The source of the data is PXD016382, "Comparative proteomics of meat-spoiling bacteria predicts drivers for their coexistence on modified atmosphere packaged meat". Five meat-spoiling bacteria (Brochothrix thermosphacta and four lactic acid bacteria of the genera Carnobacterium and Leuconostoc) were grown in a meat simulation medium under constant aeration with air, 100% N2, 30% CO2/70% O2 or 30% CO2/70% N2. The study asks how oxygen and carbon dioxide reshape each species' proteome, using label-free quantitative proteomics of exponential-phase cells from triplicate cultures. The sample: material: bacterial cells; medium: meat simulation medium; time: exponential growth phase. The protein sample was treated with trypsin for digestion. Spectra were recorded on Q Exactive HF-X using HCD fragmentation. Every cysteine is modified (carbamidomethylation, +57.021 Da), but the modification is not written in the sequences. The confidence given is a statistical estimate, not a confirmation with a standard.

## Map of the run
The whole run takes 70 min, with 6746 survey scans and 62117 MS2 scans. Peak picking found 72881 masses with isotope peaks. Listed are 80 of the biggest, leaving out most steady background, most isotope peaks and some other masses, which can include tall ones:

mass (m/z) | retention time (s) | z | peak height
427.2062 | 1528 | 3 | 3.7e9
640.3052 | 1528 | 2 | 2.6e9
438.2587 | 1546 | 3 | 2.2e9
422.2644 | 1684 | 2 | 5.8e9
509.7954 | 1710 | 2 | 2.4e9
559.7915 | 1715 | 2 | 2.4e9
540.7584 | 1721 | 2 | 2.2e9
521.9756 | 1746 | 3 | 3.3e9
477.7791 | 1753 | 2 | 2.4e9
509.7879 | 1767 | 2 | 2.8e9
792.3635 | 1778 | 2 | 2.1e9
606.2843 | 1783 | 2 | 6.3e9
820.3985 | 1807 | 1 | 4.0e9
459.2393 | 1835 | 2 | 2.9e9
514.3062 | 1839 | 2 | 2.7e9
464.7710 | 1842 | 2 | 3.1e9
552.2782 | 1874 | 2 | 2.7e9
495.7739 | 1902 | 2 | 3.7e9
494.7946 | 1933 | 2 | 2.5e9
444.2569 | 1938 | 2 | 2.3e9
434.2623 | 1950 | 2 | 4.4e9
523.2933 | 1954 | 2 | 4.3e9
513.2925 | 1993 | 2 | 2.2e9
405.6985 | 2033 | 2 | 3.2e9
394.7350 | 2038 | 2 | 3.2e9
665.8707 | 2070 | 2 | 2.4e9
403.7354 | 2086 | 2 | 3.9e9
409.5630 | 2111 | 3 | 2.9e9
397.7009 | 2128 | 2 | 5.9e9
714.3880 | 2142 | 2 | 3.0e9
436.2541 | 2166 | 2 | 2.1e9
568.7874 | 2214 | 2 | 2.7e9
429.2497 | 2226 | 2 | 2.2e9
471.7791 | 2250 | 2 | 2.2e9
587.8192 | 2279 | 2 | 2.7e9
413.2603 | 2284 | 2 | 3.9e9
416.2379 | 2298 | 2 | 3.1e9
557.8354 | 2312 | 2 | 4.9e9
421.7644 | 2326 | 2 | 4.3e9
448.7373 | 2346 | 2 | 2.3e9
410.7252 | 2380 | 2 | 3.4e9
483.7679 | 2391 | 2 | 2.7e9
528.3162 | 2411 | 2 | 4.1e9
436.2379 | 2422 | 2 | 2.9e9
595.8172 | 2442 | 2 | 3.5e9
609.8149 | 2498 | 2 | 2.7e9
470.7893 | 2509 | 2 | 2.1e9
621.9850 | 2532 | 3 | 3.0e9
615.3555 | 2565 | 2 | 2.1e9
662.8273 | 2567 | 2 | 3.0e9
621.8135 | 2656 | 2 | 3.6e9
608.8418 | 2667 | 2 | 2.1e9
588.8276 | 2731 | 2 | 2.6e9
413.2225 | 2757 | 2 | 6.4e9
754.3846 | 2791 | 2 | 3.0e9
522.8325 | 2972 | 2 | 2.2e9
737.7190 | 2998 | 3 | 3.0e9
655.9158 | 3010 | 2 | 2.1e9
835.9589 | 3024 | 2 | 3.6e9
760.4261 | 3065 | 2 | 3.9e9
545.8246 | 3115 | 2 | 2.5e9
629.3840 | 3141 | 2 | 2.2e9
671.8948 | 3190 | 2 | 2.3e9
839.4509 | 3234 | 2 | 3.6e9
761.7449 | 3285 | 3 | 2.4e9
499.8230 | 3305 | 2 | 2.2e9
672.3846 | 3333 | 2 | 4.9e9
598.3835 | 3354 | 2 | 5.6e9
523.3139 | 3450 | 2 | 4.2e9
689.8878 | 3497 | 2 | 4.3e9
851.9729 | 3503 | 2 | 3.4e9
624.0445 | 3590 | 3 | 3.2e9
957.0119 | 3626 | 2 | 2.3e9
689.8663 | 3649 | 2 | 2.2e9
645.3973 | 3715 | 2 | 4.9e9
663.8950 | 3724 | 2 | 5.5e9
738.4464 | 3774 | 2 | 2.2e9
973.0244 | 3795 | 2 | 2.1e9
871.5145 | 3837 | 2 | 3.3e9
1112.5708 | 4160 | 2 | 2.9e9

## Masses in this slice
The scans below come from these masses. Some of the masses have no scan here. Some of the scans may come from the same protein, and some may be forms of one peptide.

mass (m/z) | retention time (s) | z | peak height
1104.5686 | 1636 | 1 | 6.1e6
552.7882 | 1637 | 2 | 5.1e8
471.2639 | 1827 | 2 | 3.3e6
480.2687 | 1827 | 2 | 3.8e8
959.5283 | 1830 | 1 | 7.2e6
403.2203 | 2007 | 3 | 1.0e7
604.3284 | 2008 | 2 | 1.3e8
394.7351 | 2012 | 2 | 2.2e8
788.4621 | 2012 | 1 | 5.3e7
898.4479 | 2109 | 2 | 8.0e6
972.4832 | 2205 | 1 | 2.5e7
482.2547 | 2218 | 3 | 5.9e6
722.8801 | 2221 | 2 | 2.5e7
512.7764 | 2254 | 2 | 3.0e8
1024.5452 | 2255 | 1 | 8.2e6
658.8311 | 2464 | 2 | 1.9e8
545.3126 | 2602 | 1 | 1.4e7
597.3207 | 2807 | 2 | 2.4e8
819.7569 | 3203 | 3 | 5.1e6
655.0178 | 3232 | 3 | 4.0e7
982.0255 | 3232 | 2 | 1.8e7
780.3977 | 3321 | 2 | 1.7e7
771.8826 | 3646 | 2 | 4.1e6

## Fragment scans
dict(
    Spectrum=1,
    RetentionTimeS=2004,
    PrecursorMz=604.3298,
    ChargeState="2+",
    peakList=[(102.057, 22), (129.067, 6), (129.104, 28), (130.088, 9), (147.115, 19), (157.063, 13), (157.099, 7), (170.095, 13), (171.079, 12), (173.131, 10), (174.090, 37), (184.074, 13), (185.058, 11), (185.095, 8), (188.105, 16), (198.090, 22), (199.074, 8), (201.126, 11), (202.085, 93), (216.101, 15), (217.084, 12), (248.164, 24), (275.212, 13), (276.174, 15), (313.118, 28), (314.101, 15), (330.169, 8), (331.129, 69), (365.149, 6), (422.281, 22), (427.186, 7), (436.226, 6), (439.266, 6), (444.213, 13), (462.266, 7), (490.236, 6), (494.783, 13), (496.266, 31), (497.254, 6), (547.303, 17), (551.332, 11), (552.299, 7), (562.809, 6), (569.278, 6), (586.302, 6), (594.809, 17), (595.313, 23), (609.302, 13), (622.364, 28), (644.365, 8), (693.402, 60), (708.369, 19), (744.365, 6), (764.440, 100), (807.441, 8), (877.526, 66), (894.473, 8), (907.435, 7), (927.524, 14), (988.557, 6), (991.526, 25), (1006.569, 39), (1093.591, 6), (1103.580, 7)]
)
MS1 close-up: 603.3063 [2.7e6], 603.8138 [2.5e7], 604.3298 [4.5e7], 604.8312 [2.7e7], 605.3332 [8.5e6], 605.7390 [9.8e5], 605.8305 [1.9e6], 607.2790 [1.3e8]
Fragment assignments: y1 = 147.115; y2 = 275.212; y3 = 422.281; y5 = 622.364; y6 = 693.402; y7 = 764.440; y8 = 877.526; y8²⁺ = 439.266; y9 = 1006.569; y10²⁺ = 547.303; b2 = 202.085; b3 = 331.129; b4 = 444.213; y1-H2O = 129.104; y1-NH3 = 130.088; y9-H2O = 988.557; y9-H2O²⁺ = 494.783; b2-H2O = 184.074; b2-NH3 = 185.058; b3-H2O = 313.118; b3-NH3 = 314.101; b4-NH3 = 427.186; a2 = 174.090; int SE-H2O = 199.074; int SE = 217.084; int FK = 276.174; int SEL = 330.169; Imm-E = 102.057
Sequence: NSELAAAEFKK
Match confidence: secure
Source protein: Lipoprotein (CKN69_07230, A0A7Z8CYJ7)
Probable co-eluting peptide: QSPSVVM[Oxidation]VDTK [z=2] - b2 = 216.101; y2 = 248.164; y5 = 609.302; y6 = 708.369; y7 = 807.441; y8 = 894.473; y9 = 991.526

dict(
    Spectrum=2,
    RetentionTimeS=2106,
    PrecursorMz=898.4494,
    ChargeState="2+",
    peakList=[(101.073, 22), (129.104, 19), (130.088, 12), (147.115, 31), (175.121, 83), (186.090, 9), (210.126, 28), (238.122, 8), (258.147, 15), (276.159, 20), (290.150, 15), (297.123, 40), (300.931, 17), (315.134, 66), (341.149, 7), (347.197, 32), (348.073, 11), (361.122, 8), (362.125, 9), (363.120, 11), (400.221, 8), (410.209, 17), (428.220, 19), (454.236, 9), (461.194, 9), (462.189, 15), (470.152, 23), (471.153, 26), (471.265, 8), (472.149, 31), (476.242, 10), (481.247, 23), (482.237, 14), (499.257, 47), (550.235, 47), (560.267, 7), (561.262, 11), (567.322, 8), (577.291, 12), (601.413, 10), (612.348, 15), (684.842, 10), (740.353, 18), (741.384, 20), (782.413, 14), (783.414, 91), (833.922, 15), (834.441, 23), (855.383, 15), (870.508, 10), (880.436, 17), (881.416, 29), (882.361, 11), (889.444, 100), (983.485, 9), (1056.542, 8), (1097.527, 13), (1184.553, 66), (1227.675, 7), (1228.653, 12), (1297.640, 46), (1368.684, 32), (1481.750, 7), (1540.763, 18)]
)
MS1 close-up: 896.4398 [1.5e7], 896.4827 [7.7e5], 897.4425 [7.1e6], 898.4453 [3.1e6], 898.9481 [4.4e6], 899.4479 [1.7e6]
Fragment assignments: y1 = 147.115; y2 = 276.159; y3 = 347.197; y4 = 476.242; y5 = 577.291; y6 = 740.353; y7 = 855.383; y8 = 983.485; y9 = 1097.527; y10 = 1184.553; y11 = 1297.640; y12 = 1368.684; y12²⁺ = 684.842; y13 = 1481.750; y13²⁺ = 741.384; y15²⁺ = 833.922; b3 = 315.134; b4 = 428.220; b5 = 499.257; b6 = 612.348; b9²⁺ = 471.265; b10 = 1056.542; y1-H2O = 129.104; y1-NH3 = 130.088; y2-H2O = 258.147; y5-NH3 = 560.267; b3-H2O = 297.123; b4-H2O = 410.209; b5-H2O = 481.247; b5-NH3 = 482.237; a4 = 400.221; p-H2O²⁺ = 889.444; int GQ = 186.090; Imm-Q = 101.073
Sequence: EGQLAISNKDYTEAEK
Match confidence: secure
Source protein: Lipoprotein (CKN69_07230, A0A7Z8CYJ7)

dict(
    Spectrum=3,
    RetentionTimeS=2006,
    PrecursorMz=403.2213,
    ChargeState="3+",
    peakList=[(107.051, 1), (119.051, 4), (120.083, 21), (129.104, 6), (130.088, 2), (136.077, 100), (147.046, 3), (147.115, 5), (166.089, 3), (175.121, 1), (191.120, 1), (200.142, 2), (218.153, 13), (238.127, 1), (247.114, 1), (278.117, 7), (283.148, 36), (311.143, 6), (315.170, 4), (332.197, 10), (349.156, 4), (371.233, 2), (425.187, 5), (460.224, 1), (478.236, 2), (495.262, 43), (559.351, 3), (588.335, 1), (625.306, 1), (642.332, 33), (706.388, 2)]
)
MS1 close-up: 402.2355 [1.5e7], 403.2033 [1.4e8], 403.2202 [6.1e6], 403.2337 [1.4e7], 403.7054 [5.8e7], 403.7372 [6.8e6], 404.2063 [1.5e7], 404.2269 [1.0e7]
Fragment assignments: y1 = 147.115; y1-NH3 = 130.088; y9-NH3²⁺ = 495.262; Imm-F = 120.083
Sequence: NSELAAAEFKK
Match confidence: uncertain
Source protein: Lipoprotein (CKN69_07230, A0A7Z8CYJ7), if the peptide is right

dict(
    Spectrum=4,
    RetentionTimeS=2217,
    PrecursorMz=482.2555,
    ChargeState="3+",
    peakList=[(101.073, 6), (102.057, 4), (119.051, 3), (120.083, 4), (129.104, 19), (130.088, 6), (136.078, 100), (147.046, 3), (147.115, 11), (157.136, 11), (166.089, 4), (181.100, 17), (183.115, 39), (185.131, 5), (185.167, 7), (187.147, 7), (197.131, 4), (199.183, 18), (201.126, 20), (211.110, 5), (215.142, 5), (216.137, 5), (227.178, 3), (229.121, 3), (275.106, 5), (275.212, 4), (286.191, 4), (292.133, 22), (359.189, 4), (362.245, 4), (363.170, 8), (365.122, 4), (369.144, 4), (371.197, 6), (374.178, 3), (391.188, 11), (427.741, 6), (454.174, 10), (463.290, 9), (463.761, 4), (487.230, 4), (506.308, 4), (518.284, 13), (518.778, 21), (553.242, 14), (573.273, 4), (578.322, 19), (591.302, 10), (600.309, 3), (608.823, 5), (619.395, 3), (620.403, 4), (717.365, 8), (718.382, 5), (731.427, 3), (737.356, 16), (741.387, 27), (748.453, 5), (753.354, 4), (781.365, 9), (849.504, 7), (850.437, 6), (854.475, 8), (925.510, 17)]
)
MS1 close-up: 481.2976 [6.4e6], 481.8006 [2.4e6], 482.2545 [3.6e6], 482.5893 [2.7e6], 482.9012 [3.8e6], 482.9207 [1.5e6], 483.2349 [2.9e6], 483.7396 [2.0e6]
Fragment assignments: y1 = 147.115; y2 = 275.212; y3 = 362.245; y4 = 463.290; y5 = 578.322; y6 = 741.387; y6²⁺ = 371.197; y7 = 854.475; y7²⁺ = 427.741; y8 = 925.510; y10²⁺ = 608.823; b2 = 229.121; y1-H2O = 129.104; y1-NH3 = 130.088; y9-H2O²⁺ = 518.284; y9-NH3²⁺ = 518.778; y10-NH3²⁺ = 600.309; b2-H2O = 211.110; b3-H2O = 374.178; b5-H2O = 573.273; a1 = 102.057; a2 = 201.126; int AL-CO = 157.136; int AL = 185.131; int SK = 216.137; int YQ = 292.133; int YQA = 363.170; Imm-Q = 101.073; Imm-Y = 136.078
Sequence: EVYQALYDTSKK
Match confidence: secure
Source protein: Lipoprotein (CKN69_07230, A0A7Z8CYJ7)

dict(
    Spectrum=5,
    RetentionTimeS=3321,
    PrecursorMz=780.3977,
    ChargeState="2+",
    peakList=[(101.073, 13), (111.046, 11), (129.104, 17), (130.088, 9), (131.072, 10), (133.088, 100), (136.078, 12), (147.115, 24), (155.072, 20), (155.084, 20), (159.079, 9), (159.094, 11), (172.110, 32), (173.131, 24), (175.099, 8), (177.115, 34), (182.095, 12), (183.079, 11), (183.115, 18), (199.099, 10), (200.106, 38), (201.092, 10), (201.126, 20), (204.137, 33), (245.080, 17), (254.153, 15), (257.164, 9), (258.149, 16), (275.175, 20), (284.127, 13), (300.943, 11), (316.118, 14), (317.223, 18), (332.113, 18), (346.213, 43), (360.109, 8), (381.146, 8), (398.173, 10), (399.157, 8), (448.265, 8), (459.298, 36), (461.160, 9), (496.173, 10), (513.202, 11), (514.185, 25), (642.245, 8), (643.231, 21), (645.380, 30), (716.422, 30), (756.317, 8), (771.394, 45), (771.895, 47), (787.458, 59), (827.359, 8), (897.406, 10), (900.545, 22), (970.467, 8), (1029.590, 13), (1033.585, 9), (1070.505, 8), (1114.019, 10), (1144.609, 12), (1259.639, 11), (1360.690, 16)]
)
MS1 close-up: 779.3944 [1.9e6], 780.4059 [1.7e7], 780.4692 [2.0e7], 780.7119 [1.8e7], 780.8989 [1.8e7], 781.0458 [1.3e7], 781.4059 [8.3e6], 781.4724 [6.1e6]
Fragment assignments: y1 = 147.115; y2 = 275.175; y3 = 346.213; y4 = 459.298; y5 = 645.380; y6 = 716.422; y7 = 787.458; y8 = 900.545; y9 = 1029.590; y10 = 1144.609; y11 = 1259.639; y12 = 1360.690; b2 = 200.106; y1-H2O = 129.104; y1-NH3 = 130.088; y2-H2O = 257.164; y2-NH3 = 258.149; b2-H2O = 182.095; b2-NH3 = 183.079; b3-NH3 = 284.127; b4-H2O = 398.173; b4-NH3 = 399.157; b5-H2O = 513.202; b5-NH3 = 514.185; b6-H2O = 642.245; b6-NH3 = 643.231; b7-NH3 = 756.317; b8-NH3 = 827.359; b9-H2O = 897.406; a1 = 101.073; a2 = 172.110; p-H2O²⁺ = 771.394; int DE = 245.080; int TDD = 332.113; int DDE = 360.109; int TDDE = 461.160; Imm-W = 159.094; p-H2O²⁺ iso1 = 771.895
Sequence: QATDDEIAAWLAQK
Match confidence: secure
Source protein: Lipoprotein (CKN69_07230, A0A7Z8CYJ7)

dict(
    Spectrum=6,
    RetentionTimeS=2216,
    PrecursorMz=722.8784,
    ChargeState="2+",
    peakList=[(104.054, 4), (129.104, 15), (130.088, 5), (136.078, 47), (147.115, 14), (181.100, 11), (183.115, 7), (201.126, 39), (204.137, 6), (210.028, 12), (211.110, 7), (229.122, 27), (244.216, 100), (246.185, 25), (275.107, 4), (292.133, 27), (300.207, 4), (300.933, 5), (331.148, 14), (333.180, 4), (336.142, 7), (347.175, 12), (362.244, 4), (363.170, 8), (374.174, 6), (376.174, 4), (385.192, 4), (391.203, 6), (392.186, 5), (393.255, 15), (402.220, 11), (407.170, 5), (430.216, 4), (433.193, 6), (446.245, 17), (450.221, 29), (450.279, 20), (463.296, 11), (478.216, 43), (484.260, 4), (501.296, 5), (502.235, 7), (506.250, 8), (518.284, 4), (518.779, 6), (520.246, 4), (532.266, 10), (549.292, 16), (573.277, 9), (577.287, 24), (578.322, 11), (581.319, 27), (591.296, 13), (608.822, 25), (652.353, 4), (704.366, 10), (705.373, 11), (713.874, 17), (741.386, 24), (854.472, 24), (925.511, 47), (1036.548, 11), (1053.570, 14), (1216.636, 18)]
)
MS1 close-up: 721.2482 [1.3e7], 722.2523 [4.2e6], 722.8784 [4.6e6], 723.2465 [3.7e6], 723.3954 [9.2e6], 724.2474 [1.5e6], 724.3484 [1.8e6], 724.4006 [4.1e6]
Same neutral mass as scan 4, at another charge and at about the same time. Recurring here: scan 4's y1, y3, y4, y5, y6, y7, y8 and y10²⁺.
Fragment assignments: y1 = 147.115; y3 = 362.244; y4 = 463.296; y5 = 578.322; y6 = 741.386; y7 = 854.472; y8 = 925.511; y9 = 1053.570; y10 = 1216.636; y10²⁺ = 608.822; b2 = 229.122; b3 = 392.186; b4 = 520.246; b6 = 704.366; y1-H2O = 129.104; y1-NH3 = 130.088; y9-NH3 = 1036.548; y9-H2O²⁺ = 518.284; y9-NH3²⁺ = 518.779; b2-H2O = 211.110; b3-H2O = 374.174; b4-H2O = 502.235; b5-H2O = 573.277; a2 = 201.126; p-H2O²⁺ = 713.874; int YQ = 292.133; int YQA = 363.170; int VYQ = 391.203; Imm-Y = 136.078
Sequence: EVYQALYDTSKK
Match confidence: secure
Source protein: Lipoprotein (CKN69_07230, A0A7Z8CYJ7)

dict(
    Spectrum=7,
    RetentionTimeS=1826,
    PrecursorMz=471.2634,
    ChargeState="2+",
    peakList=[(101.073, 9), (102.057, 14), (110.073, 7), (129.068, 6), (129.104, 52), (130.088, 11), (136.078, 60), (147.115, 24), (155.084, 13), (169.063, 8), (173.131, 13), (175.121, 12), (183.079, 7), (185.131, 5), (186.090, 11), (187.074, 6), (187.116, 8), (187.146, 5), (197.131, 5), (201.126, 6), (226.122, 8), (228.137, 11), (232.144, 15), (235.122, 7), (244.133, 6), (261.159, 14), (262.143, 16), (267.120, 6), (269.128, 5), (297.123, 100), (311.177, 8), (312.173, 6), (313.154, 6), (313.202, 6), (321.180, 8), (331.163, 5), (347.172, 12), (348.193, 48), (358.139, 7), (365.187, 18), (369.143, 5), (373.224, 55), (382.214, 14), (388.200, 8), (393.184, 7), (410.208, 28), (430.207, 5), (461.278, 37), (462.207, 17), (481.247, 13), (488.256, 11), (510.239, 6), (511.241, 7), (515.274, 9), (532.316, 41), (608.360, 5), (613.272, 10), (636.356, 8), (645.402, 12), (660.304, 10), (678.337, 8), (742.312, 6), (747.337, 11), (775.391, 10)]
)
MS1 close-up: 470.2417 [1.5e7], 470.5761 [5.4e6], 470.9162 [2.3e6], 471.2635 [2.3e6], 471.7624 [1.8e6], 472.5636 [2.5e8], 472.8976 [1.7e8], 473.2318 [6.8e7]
Fragment assignments: y1 = 147.115; y2 = 261.159; y3 = 348.193; y4 = 461.278; y5 = 532.316; y6 = 645.402; b2 = 169.063; b3 = 297.123; b4 = 410.208; b5 = 481.247; y1-H2O = 129.104; y1-NH3 = 130.088; y2-NH3 = 244.133; y3-NH3 = 331.163; b4-NH3 = 393.184; a3 = 269.128; a4 = 382.214; Imm-Q = 101.073; Imm-E = 102.057
Sequence: [Glu->pyro-Glu]-EGQLAISNK
Match confidence: favoured
Source protein: Lipoprotein (CKN69_07230, A0A7Z8CYJ7), if the peptide is right

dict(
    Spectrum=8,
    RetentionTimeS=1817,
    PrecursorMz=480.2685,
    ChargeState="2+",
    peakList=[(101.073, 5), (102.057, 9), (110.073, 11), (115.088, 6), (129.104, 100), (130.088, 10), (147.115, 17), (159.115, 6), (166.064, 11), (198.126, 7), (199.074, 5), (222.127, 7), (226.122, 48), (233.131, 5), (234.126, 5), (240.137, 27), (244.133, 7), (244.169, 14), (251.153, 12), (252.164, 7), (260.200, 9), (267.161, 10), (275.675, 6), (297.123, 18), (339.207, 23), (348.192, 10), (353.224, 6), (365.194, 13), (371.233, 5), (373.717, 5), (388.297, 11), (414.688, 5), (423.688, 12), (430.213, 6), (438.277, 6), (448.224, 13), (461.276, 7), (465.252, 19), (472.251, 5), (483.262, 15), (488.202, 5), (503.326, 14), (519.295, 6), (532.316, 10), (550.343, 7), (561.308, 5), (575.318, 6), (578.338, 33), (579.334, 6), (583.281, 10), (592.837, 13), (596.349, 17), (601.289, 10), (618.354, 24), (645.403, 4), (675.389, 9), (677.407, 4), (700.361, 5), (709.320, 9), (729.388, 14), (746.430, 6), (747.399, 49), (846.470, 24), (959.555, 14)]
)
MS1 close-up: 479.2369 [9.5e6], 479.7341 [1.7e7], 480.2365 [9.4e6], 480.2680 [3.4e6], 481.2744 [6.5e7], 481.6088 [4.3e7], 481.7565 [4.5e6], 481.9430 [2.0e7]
Against scan 2, this peptide measures about 836.36 Da lighter. Shared peaks include that scan's y1. Moved by the same mass: that scan's y10 to 348.192 (y3 here), y11 to 461.276 (y4 here), y12 to 532.316 (y5 here), y13 to 645.403 (y6 here).
Fragment assignments: y1 = 147.115; y3 = 348.192; y4 = 461.276; y5 = 532.316; y6 = 645.403; y1-H2O = 129.104; y1-NH3 = 130.088; y2-NH3 = 244.133; b3-H2O = 297.123; a1 = 102.057; Imm-Q = 101.073
Sequence: EGQLAISNK
Match confidence: probable
Source protein: Lipoprotein (CKN69_07230, A0A7Z8CYJ7)

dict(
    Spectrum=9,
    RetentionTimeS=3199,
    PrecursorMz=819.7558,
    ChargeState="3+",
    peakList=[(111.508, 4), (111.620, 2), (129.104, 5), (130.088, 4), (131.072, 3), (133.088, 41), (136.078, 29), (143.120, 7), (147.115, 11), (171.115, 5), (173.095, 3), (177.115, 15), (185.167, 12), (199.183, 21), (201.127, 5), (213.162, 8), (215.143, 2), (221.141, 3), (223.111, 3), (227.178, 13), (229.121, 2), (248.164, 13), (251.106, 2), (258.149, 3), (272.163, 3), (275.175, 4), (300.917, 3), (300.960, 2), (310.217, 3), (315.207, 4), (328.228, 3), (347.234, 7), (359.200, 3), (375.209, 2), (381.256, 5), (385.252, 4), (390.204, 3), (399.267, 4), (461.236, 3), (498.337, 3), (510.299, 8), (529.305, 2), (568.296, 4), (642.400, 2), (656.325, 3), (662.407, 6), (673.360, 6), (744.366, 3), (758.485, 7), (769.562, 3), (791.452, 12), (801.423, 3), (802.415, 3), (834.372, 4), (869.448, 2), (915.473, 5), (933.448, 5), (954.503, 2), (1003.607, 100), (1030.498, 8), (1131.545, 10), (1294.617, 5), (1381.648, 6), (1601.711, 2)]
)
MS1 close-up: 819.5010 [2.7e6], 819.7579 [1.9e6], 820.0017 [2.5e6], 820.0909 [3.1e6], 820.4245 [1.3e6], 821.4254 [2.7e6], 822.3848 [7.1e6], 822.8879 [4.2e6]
Fragment assignments: y1 = 147.115; y2 = 248.164; y3 = 347.234; y4 = 510.299; y5 = 673.360; y6 = 801.423; y7 = 915.473; y8 = 1030.498; y9 = 1131.545; y10 = 1294.617; y11 = 1381.648; b2 = 227.178; b3 = 328.228; b4 = 399.267; b5 = 498.337; y1-H2O = 129.104; y1-NH3 = 130.088; b3-H2O = 310.217; b4-H2O = 381.256; a2 = 199.183; int AVS = 258.149; int TAV = 272.163; int TAVS = 359.200; int ITAV = 385.252; Imm-Y = 136.078
Sequence: IITAVSGLTGYSYTDNQYYVTK
Match confidence: secure
Source protein: Lipoprotein (CKN69_07230, A0A7Z8CYJ7)
Probable co-eluting peptide: KQETQEPLLEDLVVNEEM[Oxidation]PAK [z=3] - y3 = 315.207; b6 = 744.366; y7 = 834.372; y8 = 933.448; b8 = 954.503

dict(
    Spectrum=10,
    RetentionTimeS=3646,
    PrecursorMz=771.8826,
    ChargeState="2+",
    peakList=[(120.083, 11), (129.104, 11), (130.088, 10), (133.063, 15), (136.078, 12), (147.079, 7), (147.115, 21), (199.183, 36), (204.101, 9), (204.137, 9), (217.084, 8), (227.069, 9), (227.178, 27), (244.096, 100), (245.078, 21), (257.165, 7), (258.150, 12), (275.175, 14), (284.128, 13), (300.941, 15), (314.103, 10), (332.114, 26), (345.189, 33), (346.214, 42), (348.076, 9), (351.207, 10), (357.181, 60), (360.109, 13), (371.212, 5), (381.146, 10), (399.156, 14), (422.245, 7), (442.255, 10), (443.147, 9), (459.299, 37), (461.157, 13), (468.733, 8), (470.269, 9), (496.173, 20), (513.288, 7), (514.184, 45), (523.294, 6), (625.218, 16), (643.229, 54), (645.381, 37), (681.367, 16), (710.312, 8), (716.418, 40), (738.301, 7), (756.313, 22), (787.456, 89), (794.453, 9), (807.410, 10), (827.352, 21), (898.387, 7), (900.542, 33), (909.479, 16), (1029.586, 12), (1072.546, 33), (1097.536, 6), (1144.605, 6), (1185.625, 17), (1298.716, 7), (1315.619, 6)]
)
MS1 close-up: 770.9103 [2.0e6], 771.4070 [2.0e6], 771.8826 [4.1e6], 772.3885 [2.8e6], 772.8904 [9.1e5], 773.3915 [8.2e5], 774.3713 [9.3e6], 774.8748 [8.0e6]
Compared with scan 5, the neutral mass is about 17.03 Da lighter. The peaks in common include scan 5's y3, y4, y5, y6, y7, y8, y9 and y10.
Fragment assignments: y1 = 147.115; y2 = 275.175; y3 = 346.214; y4 = 459.299; y5 = 645.381; y6 = 716.418; y7 = 787.456; y8 = 900.542; y9 = 1029.586; y10 = 1144.605; b3 = 284.128; b4 = 399.156; b5 = 514.184; b6 = 643.229; b7 = 756.313; b8 = 827.352; b9 = 898.387; y1-H2O = 129.104; y1-NH3 = 130.088; y2-H2O = 257.165; y2-NH3 = 258.150; b4-H2O = 381.146; b5-H2O = 496.173; b6-H2O = 625.218; b7-H2O = 738.301; int TD = 217.084; int DE-H2O = 227.069; int DE = 245.078; int TDD-H2O = 314.103; int TDD = 332.114; int DDE = 360.109; int AWL = 371.212; int TDDE = 461.157
Sequence: [Gln->pyro-Glu]-QATDDEIAAWLAQK
Match confidence: probable
Source protein: Lipoprotein (CKN69_07230, A0A7Z8CYJ7)
Probable co-eluting peptide: DQLLYDISATAFGK [z=2] - y2 = 204.137; b2 = 244.096; y3 = 351.207; b3 = 357.181; y4 = 422.245; b4 = 470.269; y5 = 523.294; y7 = 681.367; y8 = 794.453; y9 = 909.479; y10 = 1072.546; y11 = 1185.625; y12 = 1298.716

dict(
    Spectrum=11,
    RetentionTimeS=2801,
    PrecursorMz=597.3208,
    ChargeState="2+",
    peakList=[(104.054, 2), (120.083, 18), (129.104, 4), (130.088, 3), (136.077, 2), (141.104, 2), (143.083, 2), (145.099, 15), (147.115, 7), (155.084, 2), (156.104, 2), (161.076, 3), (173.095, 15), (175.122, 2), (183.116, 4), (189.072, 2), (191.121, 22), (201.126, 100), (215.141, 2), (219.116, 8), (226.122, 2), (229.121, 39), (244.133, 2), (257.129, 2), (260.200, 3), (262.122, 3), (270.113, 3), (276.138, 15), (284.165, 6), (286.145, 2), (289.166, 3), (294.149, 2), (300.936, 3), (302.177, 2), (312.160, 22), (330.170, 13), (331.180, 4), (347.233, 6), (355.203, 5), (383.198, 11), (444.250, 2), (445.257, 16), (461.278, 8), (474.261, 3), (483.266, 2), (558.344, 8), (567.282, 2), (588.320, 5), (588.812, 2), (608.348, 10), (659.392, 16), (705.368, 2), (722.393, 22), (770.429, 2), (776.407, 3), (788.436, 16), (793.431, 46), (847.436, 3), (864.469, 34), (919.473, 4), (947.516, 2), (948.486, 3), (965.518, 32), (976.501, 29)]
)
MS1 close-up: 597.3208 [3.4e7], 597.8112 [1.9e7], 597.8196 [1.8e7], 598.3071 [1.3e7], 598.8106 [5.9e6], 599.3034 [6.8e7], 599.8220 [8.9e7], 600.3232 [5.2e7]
Fragment assignments: y1 = 147.115; y2 = 260.200; y3 = 347.233; y4 = 461.278; y5 = 608.348; y6 = 722.393; y7 = 793.431; y8 = 864.469; y9 = 965.518; y9²⁺ = 483.266; b2 = 229.121; b3 = 330.170; y1-H2O = 129.104; y1-NH3 = 130.088; y4-NH3 = 444.250; y6-NH3 = 705.368; y7-NH3 = 776.407; y8-NH3 = 847.436; y9-H2O = 947.516; y9-NH3 = 948.486; y9-H2O²⁺ = 474.261; b3-H2O = 312.160; b4-H2O = 383.198; a2 = 201.126; a3 = 302.177; p-H2O²⁺ = 588.320; p-NH3²⁺ = 588.812; int AA = 143.083; int TA-CO = 145.099; int TA-H2O = 155.084; int TA = 173.095; int LT = 215.141; int TAA-H2O = 226.122; int TAA = 244.133; int AAN = 257.129; int NF = 262.122; Imm-F = 120.083
Sequence: DLTAANFNSLK
Match confidence: secure
Source protein: Lipoprotein (CKN69_07230, A0A7Z8CYJ7)
Probable co-eluting peptide: AFGMETIGVNR [z=2] - y1 = 175.122; b2 = 219.116; b3 = 276.138; y2 = 289.166; y4 = 445.257; y5 = 558.344; y6 = 659.392; y7 = 788.436; y8 = 919.473; y9 = 976.501

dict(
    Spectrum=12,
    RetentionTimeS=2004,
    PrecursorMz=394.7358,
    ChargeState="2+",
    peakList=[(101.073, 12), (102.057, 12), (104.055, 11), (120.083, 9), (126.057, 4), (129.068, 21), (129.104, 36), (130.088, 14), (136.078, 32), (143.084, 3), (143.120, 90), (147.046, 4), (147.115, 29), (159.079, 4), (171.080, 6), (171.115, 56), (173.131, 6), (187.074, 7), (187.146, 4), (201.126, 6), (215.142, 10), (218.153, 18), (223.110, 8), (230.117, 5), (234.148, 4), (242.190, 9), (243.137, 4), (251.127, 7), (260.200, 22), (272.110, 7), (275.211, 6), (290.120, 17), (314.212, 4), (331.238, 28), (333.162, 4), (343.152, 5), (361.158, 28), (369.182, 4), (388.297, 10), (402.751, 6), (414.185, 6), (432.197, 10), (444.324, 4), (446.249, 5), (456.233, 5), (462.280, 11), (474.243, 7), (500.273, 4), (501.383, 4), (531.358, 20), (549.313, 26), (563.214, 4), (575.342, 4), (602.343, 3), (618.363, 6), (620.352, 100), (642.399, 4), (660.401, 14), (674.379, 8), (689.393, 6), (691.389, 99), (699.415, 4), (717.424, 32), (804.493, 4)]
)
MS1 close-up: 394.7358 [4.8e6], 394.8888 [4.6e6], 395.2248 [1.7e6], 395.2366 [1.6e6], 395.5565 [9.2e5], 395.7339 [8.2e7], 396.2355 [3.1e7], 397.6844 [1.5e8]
Fragment assignments: y1 = 147.115; y2 = 218.153; y3 = 331.238; y4 = 444.324; y5 = 531.358; y6 = 660.401; y7 = 717.424; b2 = 129.068; y1-H2O = 129.104; y1-NH3 = 130.088; y2-NH3 = 201.126; y3-NH3 = 314.212; y7-H2O = 699.415; a2 = 101.073; a3 = 230.117; Imm-E = 102.057
Sequence: AGESLLAK
Match confidence: secure
Source protein: Lipoprotein (CKN69_07230, A0A7Z8CYJ7)
Probable co-eluting peptide: VAASMALK [z=2] - b2 = 171.115; y2 = 260.200; y4 = 462.280; y5 = 549.313; y6 = 620.352; y7 = 691.389

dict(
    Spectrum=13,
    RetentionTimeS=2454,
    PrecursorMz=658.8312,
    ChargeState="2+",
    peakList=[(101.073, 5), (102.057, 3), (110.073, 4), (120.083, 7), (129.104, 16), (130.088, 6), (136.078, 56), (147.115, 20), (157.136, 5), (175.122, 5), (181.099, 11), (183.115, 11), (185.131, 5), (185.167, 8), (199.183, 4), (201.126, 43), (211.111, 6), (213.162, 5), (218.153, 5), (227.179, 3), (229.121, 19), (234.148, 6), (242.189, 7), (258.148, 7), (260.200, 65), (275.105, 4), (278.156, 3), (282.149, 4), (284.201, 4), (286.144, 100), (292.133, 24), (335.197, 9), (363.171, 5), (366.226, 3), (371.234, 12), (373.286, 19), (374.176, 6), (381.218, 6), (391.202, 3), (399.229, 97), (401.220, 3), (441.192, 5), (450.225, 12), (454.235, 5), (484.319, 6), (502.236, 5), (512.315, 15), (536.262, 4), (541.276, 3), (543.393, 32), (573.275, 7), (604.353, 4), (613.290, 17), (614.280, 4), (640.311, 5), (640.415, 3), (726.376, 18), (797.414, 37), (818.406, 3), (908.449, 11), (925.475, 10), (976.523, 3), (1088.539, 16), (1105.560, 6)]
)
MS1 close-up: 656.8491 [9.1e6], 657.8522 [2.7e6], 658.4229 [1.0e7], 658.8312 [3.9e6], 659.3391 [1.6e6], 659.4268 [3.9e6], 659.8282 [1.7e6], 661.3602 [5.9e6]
Against scan 6, this peptide measures about 128.09 Da lighter. The peaks in common include that scan's b2 and y1. Moved by the same mass: scan 6's y3 to 234.148 (y2 here), y4 to 335.197 (y3 here), y5 to 450.225 (y4 here), y6 to 613.290 (y5 here), y7 to 726.376 (y6 here).
Fragment assignments: y1 = 147.115; y2 = 234.148; y3 = 335.197; y4 = 450.225; y5 = 613.290; y6 = 726.376; y7 = 797.414; y8 = 925.475; y9 = 1088.539; b2 = 229.121; y1-H2O = 129.104; y1-NH3 = 130.088; y8-NH3 = 908.449; y8-H2O²⁺ = 454.235; y9-NH3²⁺ = 536.262; b2-H2O = 211.111; b3-H2O = 374.176; b4-H2O = 502.236; b5-H2O = 573.275; a1 = 102.057; a2 = 201.126; int YQA = 363.171; int VYQ = 391.202; Imm-Q = 101.073; Imm-Y = 136.078
Sequence: EVYQALYDTSK
Match confidence: secure
Source protein: Lipoprotein (CKN69_07230, A0A7Z8CYJ7)

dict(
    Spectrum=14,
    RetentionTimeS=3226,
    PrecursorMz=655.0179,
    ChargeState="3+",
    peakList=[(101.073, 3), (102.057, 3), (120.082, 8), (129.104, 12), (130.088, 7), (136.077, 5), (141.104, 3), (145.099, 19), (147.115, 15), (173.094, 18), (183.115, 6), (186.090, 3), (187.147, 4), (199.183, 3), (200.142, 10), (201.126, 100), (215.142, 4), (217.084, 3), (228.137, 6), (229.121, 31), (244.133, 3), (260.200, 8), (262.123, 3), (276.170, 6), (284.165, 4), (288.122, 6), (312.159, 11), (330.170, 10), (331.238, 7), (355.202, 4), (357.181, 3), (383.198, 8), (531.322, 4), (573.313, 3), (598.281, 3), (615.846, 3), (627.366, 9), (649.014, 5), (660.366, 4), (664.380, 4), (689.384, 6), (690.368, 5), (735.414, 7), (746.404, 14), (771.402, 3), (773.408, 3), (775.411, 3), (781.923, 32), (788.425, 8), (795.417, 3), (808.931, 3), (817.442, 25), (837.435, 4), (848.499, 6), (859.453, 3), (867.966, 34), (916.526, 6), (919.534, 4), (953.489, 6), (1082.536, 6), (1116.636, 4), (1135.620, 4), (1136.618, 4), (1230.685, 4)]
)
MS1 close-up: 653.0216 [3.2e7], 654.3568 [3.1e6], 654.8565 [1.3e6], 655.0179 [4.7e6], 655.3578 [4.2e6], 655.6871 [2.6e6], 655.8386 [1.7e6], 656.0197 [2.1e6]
Against scan 11, the neutral mass is about 769.40 Da heavier. Shared peaks include that scan's b2, b3, y1 and y2. Moved by the same mass, divided by the ion's charge: that scan's y3 to 1116.636 (y10 here), y4 to 1230.685 (y11 here), y9²⁺ to 867.966 (y16²⁺ here).
Fragment assignments: y1 = 147.115; y2 = 260.200; y3 = 331.238; y5 = 531.322; y6 = 660.366; y7 = 788.425; y8 = 916.526; y10 = 1116.636; y11 = 1230.685; y11²⁺ = 615.846; y12²⁺ = 689.384; y13²⁺ = 746.404; y14²⁺ = 781.923; y15²⁺ = 817.442; y16²⁺ = 867.966; b2 = 229.121; b3 = 330.170; y1-H2O = 129.104; y1-NH3 = 130.088; y7-NH3 = 771.402; y14-NH3²⁺ = 773.408; y15-NH3²⁺ = 808.931; y16-NH3²⁺ = 859.453; b3-H2O = 312.159; b4-H2O = 383.198; a2 = 201.126; p-H2O³⁺ = 649.014; int AN = 186.090; int LT-CO = 187.147; int LT = 215.142; int TAA = 244.133; int NF = 262.123; Imm-Q = 101.073; Imm-E = 102.057; Imm-F = 120.082
Sequence: DLTAANFNSLKQEAEALK
Match confidence: secure
Source protein: Lipoprotein (CKN69_07230, A0A7Z8CYJ7)
Probable co-eluting peptide: TASEALAFAEAVK [z=2] - b2 = 173.094; y6 = 664.380; y7 = 735.414; y8 = 848.499; y9 = 919.534; y11 = 1135.620

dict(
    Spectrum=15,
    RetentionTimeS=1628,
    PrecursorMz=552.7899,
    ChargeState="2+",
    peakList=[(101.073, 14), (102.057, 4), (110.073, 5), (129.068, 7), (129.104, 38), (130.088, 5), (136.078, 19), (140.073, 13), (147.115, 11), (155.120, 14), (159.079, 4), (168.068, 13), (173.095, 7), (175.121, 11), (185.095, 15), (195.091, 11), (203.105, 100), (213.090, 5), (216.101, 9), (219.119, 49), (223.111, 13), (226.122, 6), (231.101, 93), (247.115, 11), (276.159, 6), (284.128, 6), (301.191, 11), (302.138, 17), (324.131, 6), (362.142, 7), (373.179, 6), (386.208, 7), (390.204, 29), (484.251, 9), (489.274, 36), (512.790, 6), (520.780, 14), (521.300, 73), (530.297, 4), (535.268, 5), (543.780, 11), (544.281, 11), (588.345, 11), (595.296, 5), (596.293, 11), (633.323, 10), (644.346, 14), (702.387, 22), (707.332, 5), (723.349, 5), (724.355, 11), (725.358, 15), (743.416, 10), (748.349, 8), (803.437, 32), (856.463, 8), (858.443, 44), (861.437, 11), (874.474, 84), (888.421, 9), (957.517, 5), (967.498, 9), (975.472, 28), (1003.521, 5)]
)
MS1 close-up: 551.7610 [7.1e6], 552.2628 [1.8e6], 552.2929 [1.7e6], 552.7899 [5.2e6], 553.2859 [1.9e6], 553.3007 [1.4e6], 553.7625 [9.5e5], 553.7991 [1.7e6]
Fragment assignments: y1 = 147.115; y2 = 276.159; y3 = 390.204; y4 = 489.274; y5 = 588.345; y6 = 702.387; y7 = 803.437; y8 = 874.474; y9 = 1003.521; b2 = 231.101; b3 = 302.138; y1-H2O = 129.104; y1-NH3 = 130.088; y3-NH3 = 373.179; y8-H2O = 856.463; b2-H2O = 213.090; b3-H2O = 284.128; a2 = 203.105; p-H2O²⁺ = 543.780; int AT = 173.095; int TN = 216.101; int ATNV = 386.208; Imm-E = 102.057; p-H2O²⁺ iso1 = 544.281
Sequence: TEATNVVNEK
Match confidence: secure
Source protein: Lipoprotein (CKN69_07230, A0A7Z8CYJ7)
Probable co-eluting peptide: M[Oxidation]VDVNTQGPK [z=2] - b2 = 247.115; y3 = 301.191; b3 = 362.142; y5 = 530.297; y6 = 644.346; y7 = 743.416; y8 = 858.443; y9 = 957.517

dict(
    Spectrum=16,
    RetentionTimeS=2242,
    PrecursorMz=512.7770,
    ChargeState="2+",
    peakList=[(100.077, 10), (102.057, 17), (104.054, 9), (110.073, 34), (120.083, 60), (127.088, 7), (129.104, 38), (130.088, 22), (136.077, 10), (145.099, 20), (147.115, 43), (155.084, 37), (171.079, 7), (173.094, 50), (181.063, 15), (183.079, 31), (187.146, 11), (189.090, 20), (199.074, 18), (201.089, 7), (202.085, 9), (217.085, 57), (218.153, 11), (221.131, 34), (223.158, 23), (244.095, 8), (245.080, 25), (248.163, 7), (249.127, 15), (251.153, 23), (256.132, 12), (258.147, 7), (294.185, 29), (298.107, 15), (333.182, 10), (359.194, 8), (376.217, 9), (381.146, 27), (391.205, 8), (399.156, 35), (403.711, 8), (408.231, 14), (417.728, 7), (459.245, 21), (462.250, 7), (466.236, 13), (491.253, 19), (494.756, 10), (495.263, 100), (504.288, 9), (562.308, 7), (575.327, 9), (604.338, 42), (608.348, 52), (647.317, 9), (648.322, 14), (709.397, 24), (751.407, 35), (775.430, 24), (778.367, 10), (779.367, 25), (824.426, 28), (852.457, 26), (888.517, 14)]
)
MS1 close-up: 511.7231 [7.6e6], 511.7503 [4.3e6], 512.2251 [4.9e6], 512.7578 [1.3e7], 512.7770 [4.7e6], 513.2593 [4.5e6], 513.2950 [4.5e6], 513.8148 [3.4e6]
Fragment assignments: y1 = 147.115; y2 = 248.163; y4 = 491.253; y5 = 604.338; y6 = 751.407; y7 = 852.457; b2 = 173.094; y1-H2O = 129.104; y1-NH3 = 130.088; y3-NH3 = 359.194; y7-H2O²⁺ = 417.728; b2-H2O = 155.084; b3-H2O = 256.132; a2 = 145.099; Imm-F = 120.083
Sequence: ATTFLDQTK
Match confidence: secure
Source protein: Lipoprotein (CKN69_07230, A0A7Z8CYJ7)
Probable co-eluting peptide: EADTLSNFK [z=2] - b2 = 201.089; y2 = 294.185; y3 = 408.231; y4 = 495.263; y5 = 608.348; y6 = 709.397; y7 = 824.426

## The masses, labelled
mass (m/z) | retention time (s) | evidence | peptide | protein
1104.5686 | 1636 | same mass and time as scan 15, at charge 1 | TEATNVVNEK | Lipoprotein (A0A7Z8CYJ7)
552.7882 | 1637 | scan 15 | TEATNVVNEK | Lipoprotein (A0A7Z8CYJ7)
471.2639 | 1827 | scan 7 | [Glu->pyro-Glu]-EGQLAISNK (uncertain) | Lipoprotein (A0A7Z8CYJ7), if the peptide is right
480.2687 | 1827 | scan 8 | EGQLAISNK | Lipoprotein (A0A7Z8CYJ7)
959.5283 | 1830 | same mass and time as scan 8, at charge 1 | EGQLAISNK | Lipoprotein (A0A7Z8CYJ7)
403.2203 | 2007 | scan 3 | NSELAAAEFKK (uncertain) | Lipoprotein (A0A7Z8CYJ7), if the peptide is right
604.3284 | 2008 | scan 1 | NSELAAAEFKK | Lipoprotein (A0A7Z8CYJ7)
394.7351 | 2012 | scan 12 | AGESLLAK | Lipoprotein (A0A7Z8CYJ7)
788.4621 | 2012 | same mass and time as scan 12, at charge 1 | AGESLLAK | Lipoprotein (A0A7Z8CYJ7)
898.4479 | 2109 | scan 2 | EGQLAISNKDYTEAEK | Lipoprotein (A0A7Z8CYJ7)
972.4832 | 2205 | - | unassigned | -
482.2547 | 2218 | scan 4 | EVYQALYDTSKK | Lipoprotein (A0A7Z8CYJ7)
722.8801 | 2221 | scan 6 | EVYQALYDTSKK | Lipoprotein (A0A7Z8CYJ7)
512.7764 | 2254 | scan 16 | ATTFLDQTK | Lipoprotein (A0A7Z8CYJ7)
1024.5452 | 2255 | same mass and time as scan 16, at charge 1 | ATTFLDQTK | Lipoprotein (A0A7Z8CYJ7)
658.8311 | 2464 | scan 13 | EVYQALYDTSK | Lipoprotein (A0A7Z8CYJ7)
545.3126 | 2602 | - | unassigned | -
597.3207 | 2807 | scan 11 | DLTAANFNSLK | Lipoprotein (A0A7Z8CYJ7)
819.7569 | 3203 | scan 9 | IITAVSGLTGYSYTDNQYYVTK | Lipoprotein (A0A7Z8CYJ7)
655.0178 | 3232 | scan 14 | DLTAANFNSLKQEAEALK | Lipoprotein (A0A7Z8CYJ7)
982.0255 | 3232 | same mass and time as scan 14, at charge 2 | DLTAANFNSLKQEAEALK | Lipoprotein (A0A7Z8CYJ7)
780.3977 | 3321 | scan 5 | QATDDEIAAWLAQK | Lipoprotein (A0A7Z8CYJ7)
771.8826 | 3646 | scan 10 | [Gln->pyro-Glu]-QATDDEIAAWLAQK | Lipoprotein (A0A7Z8CYJ7)

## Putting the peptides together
- Scans 1, 2, 4, 5, 6, 8, 9, 10, 11, 12, 13, 14, 15 and 16: 12 peptides of Lipoprotein (CKN69_07230, A0A7Z8CYJ7). These scans cover residues 45-60, 75-83, 102-111, 120-127, 135-146, 167-184, 215-225, 233-246 and 285-306 of its 363 residues. Scans 3 and 7 may belong here too.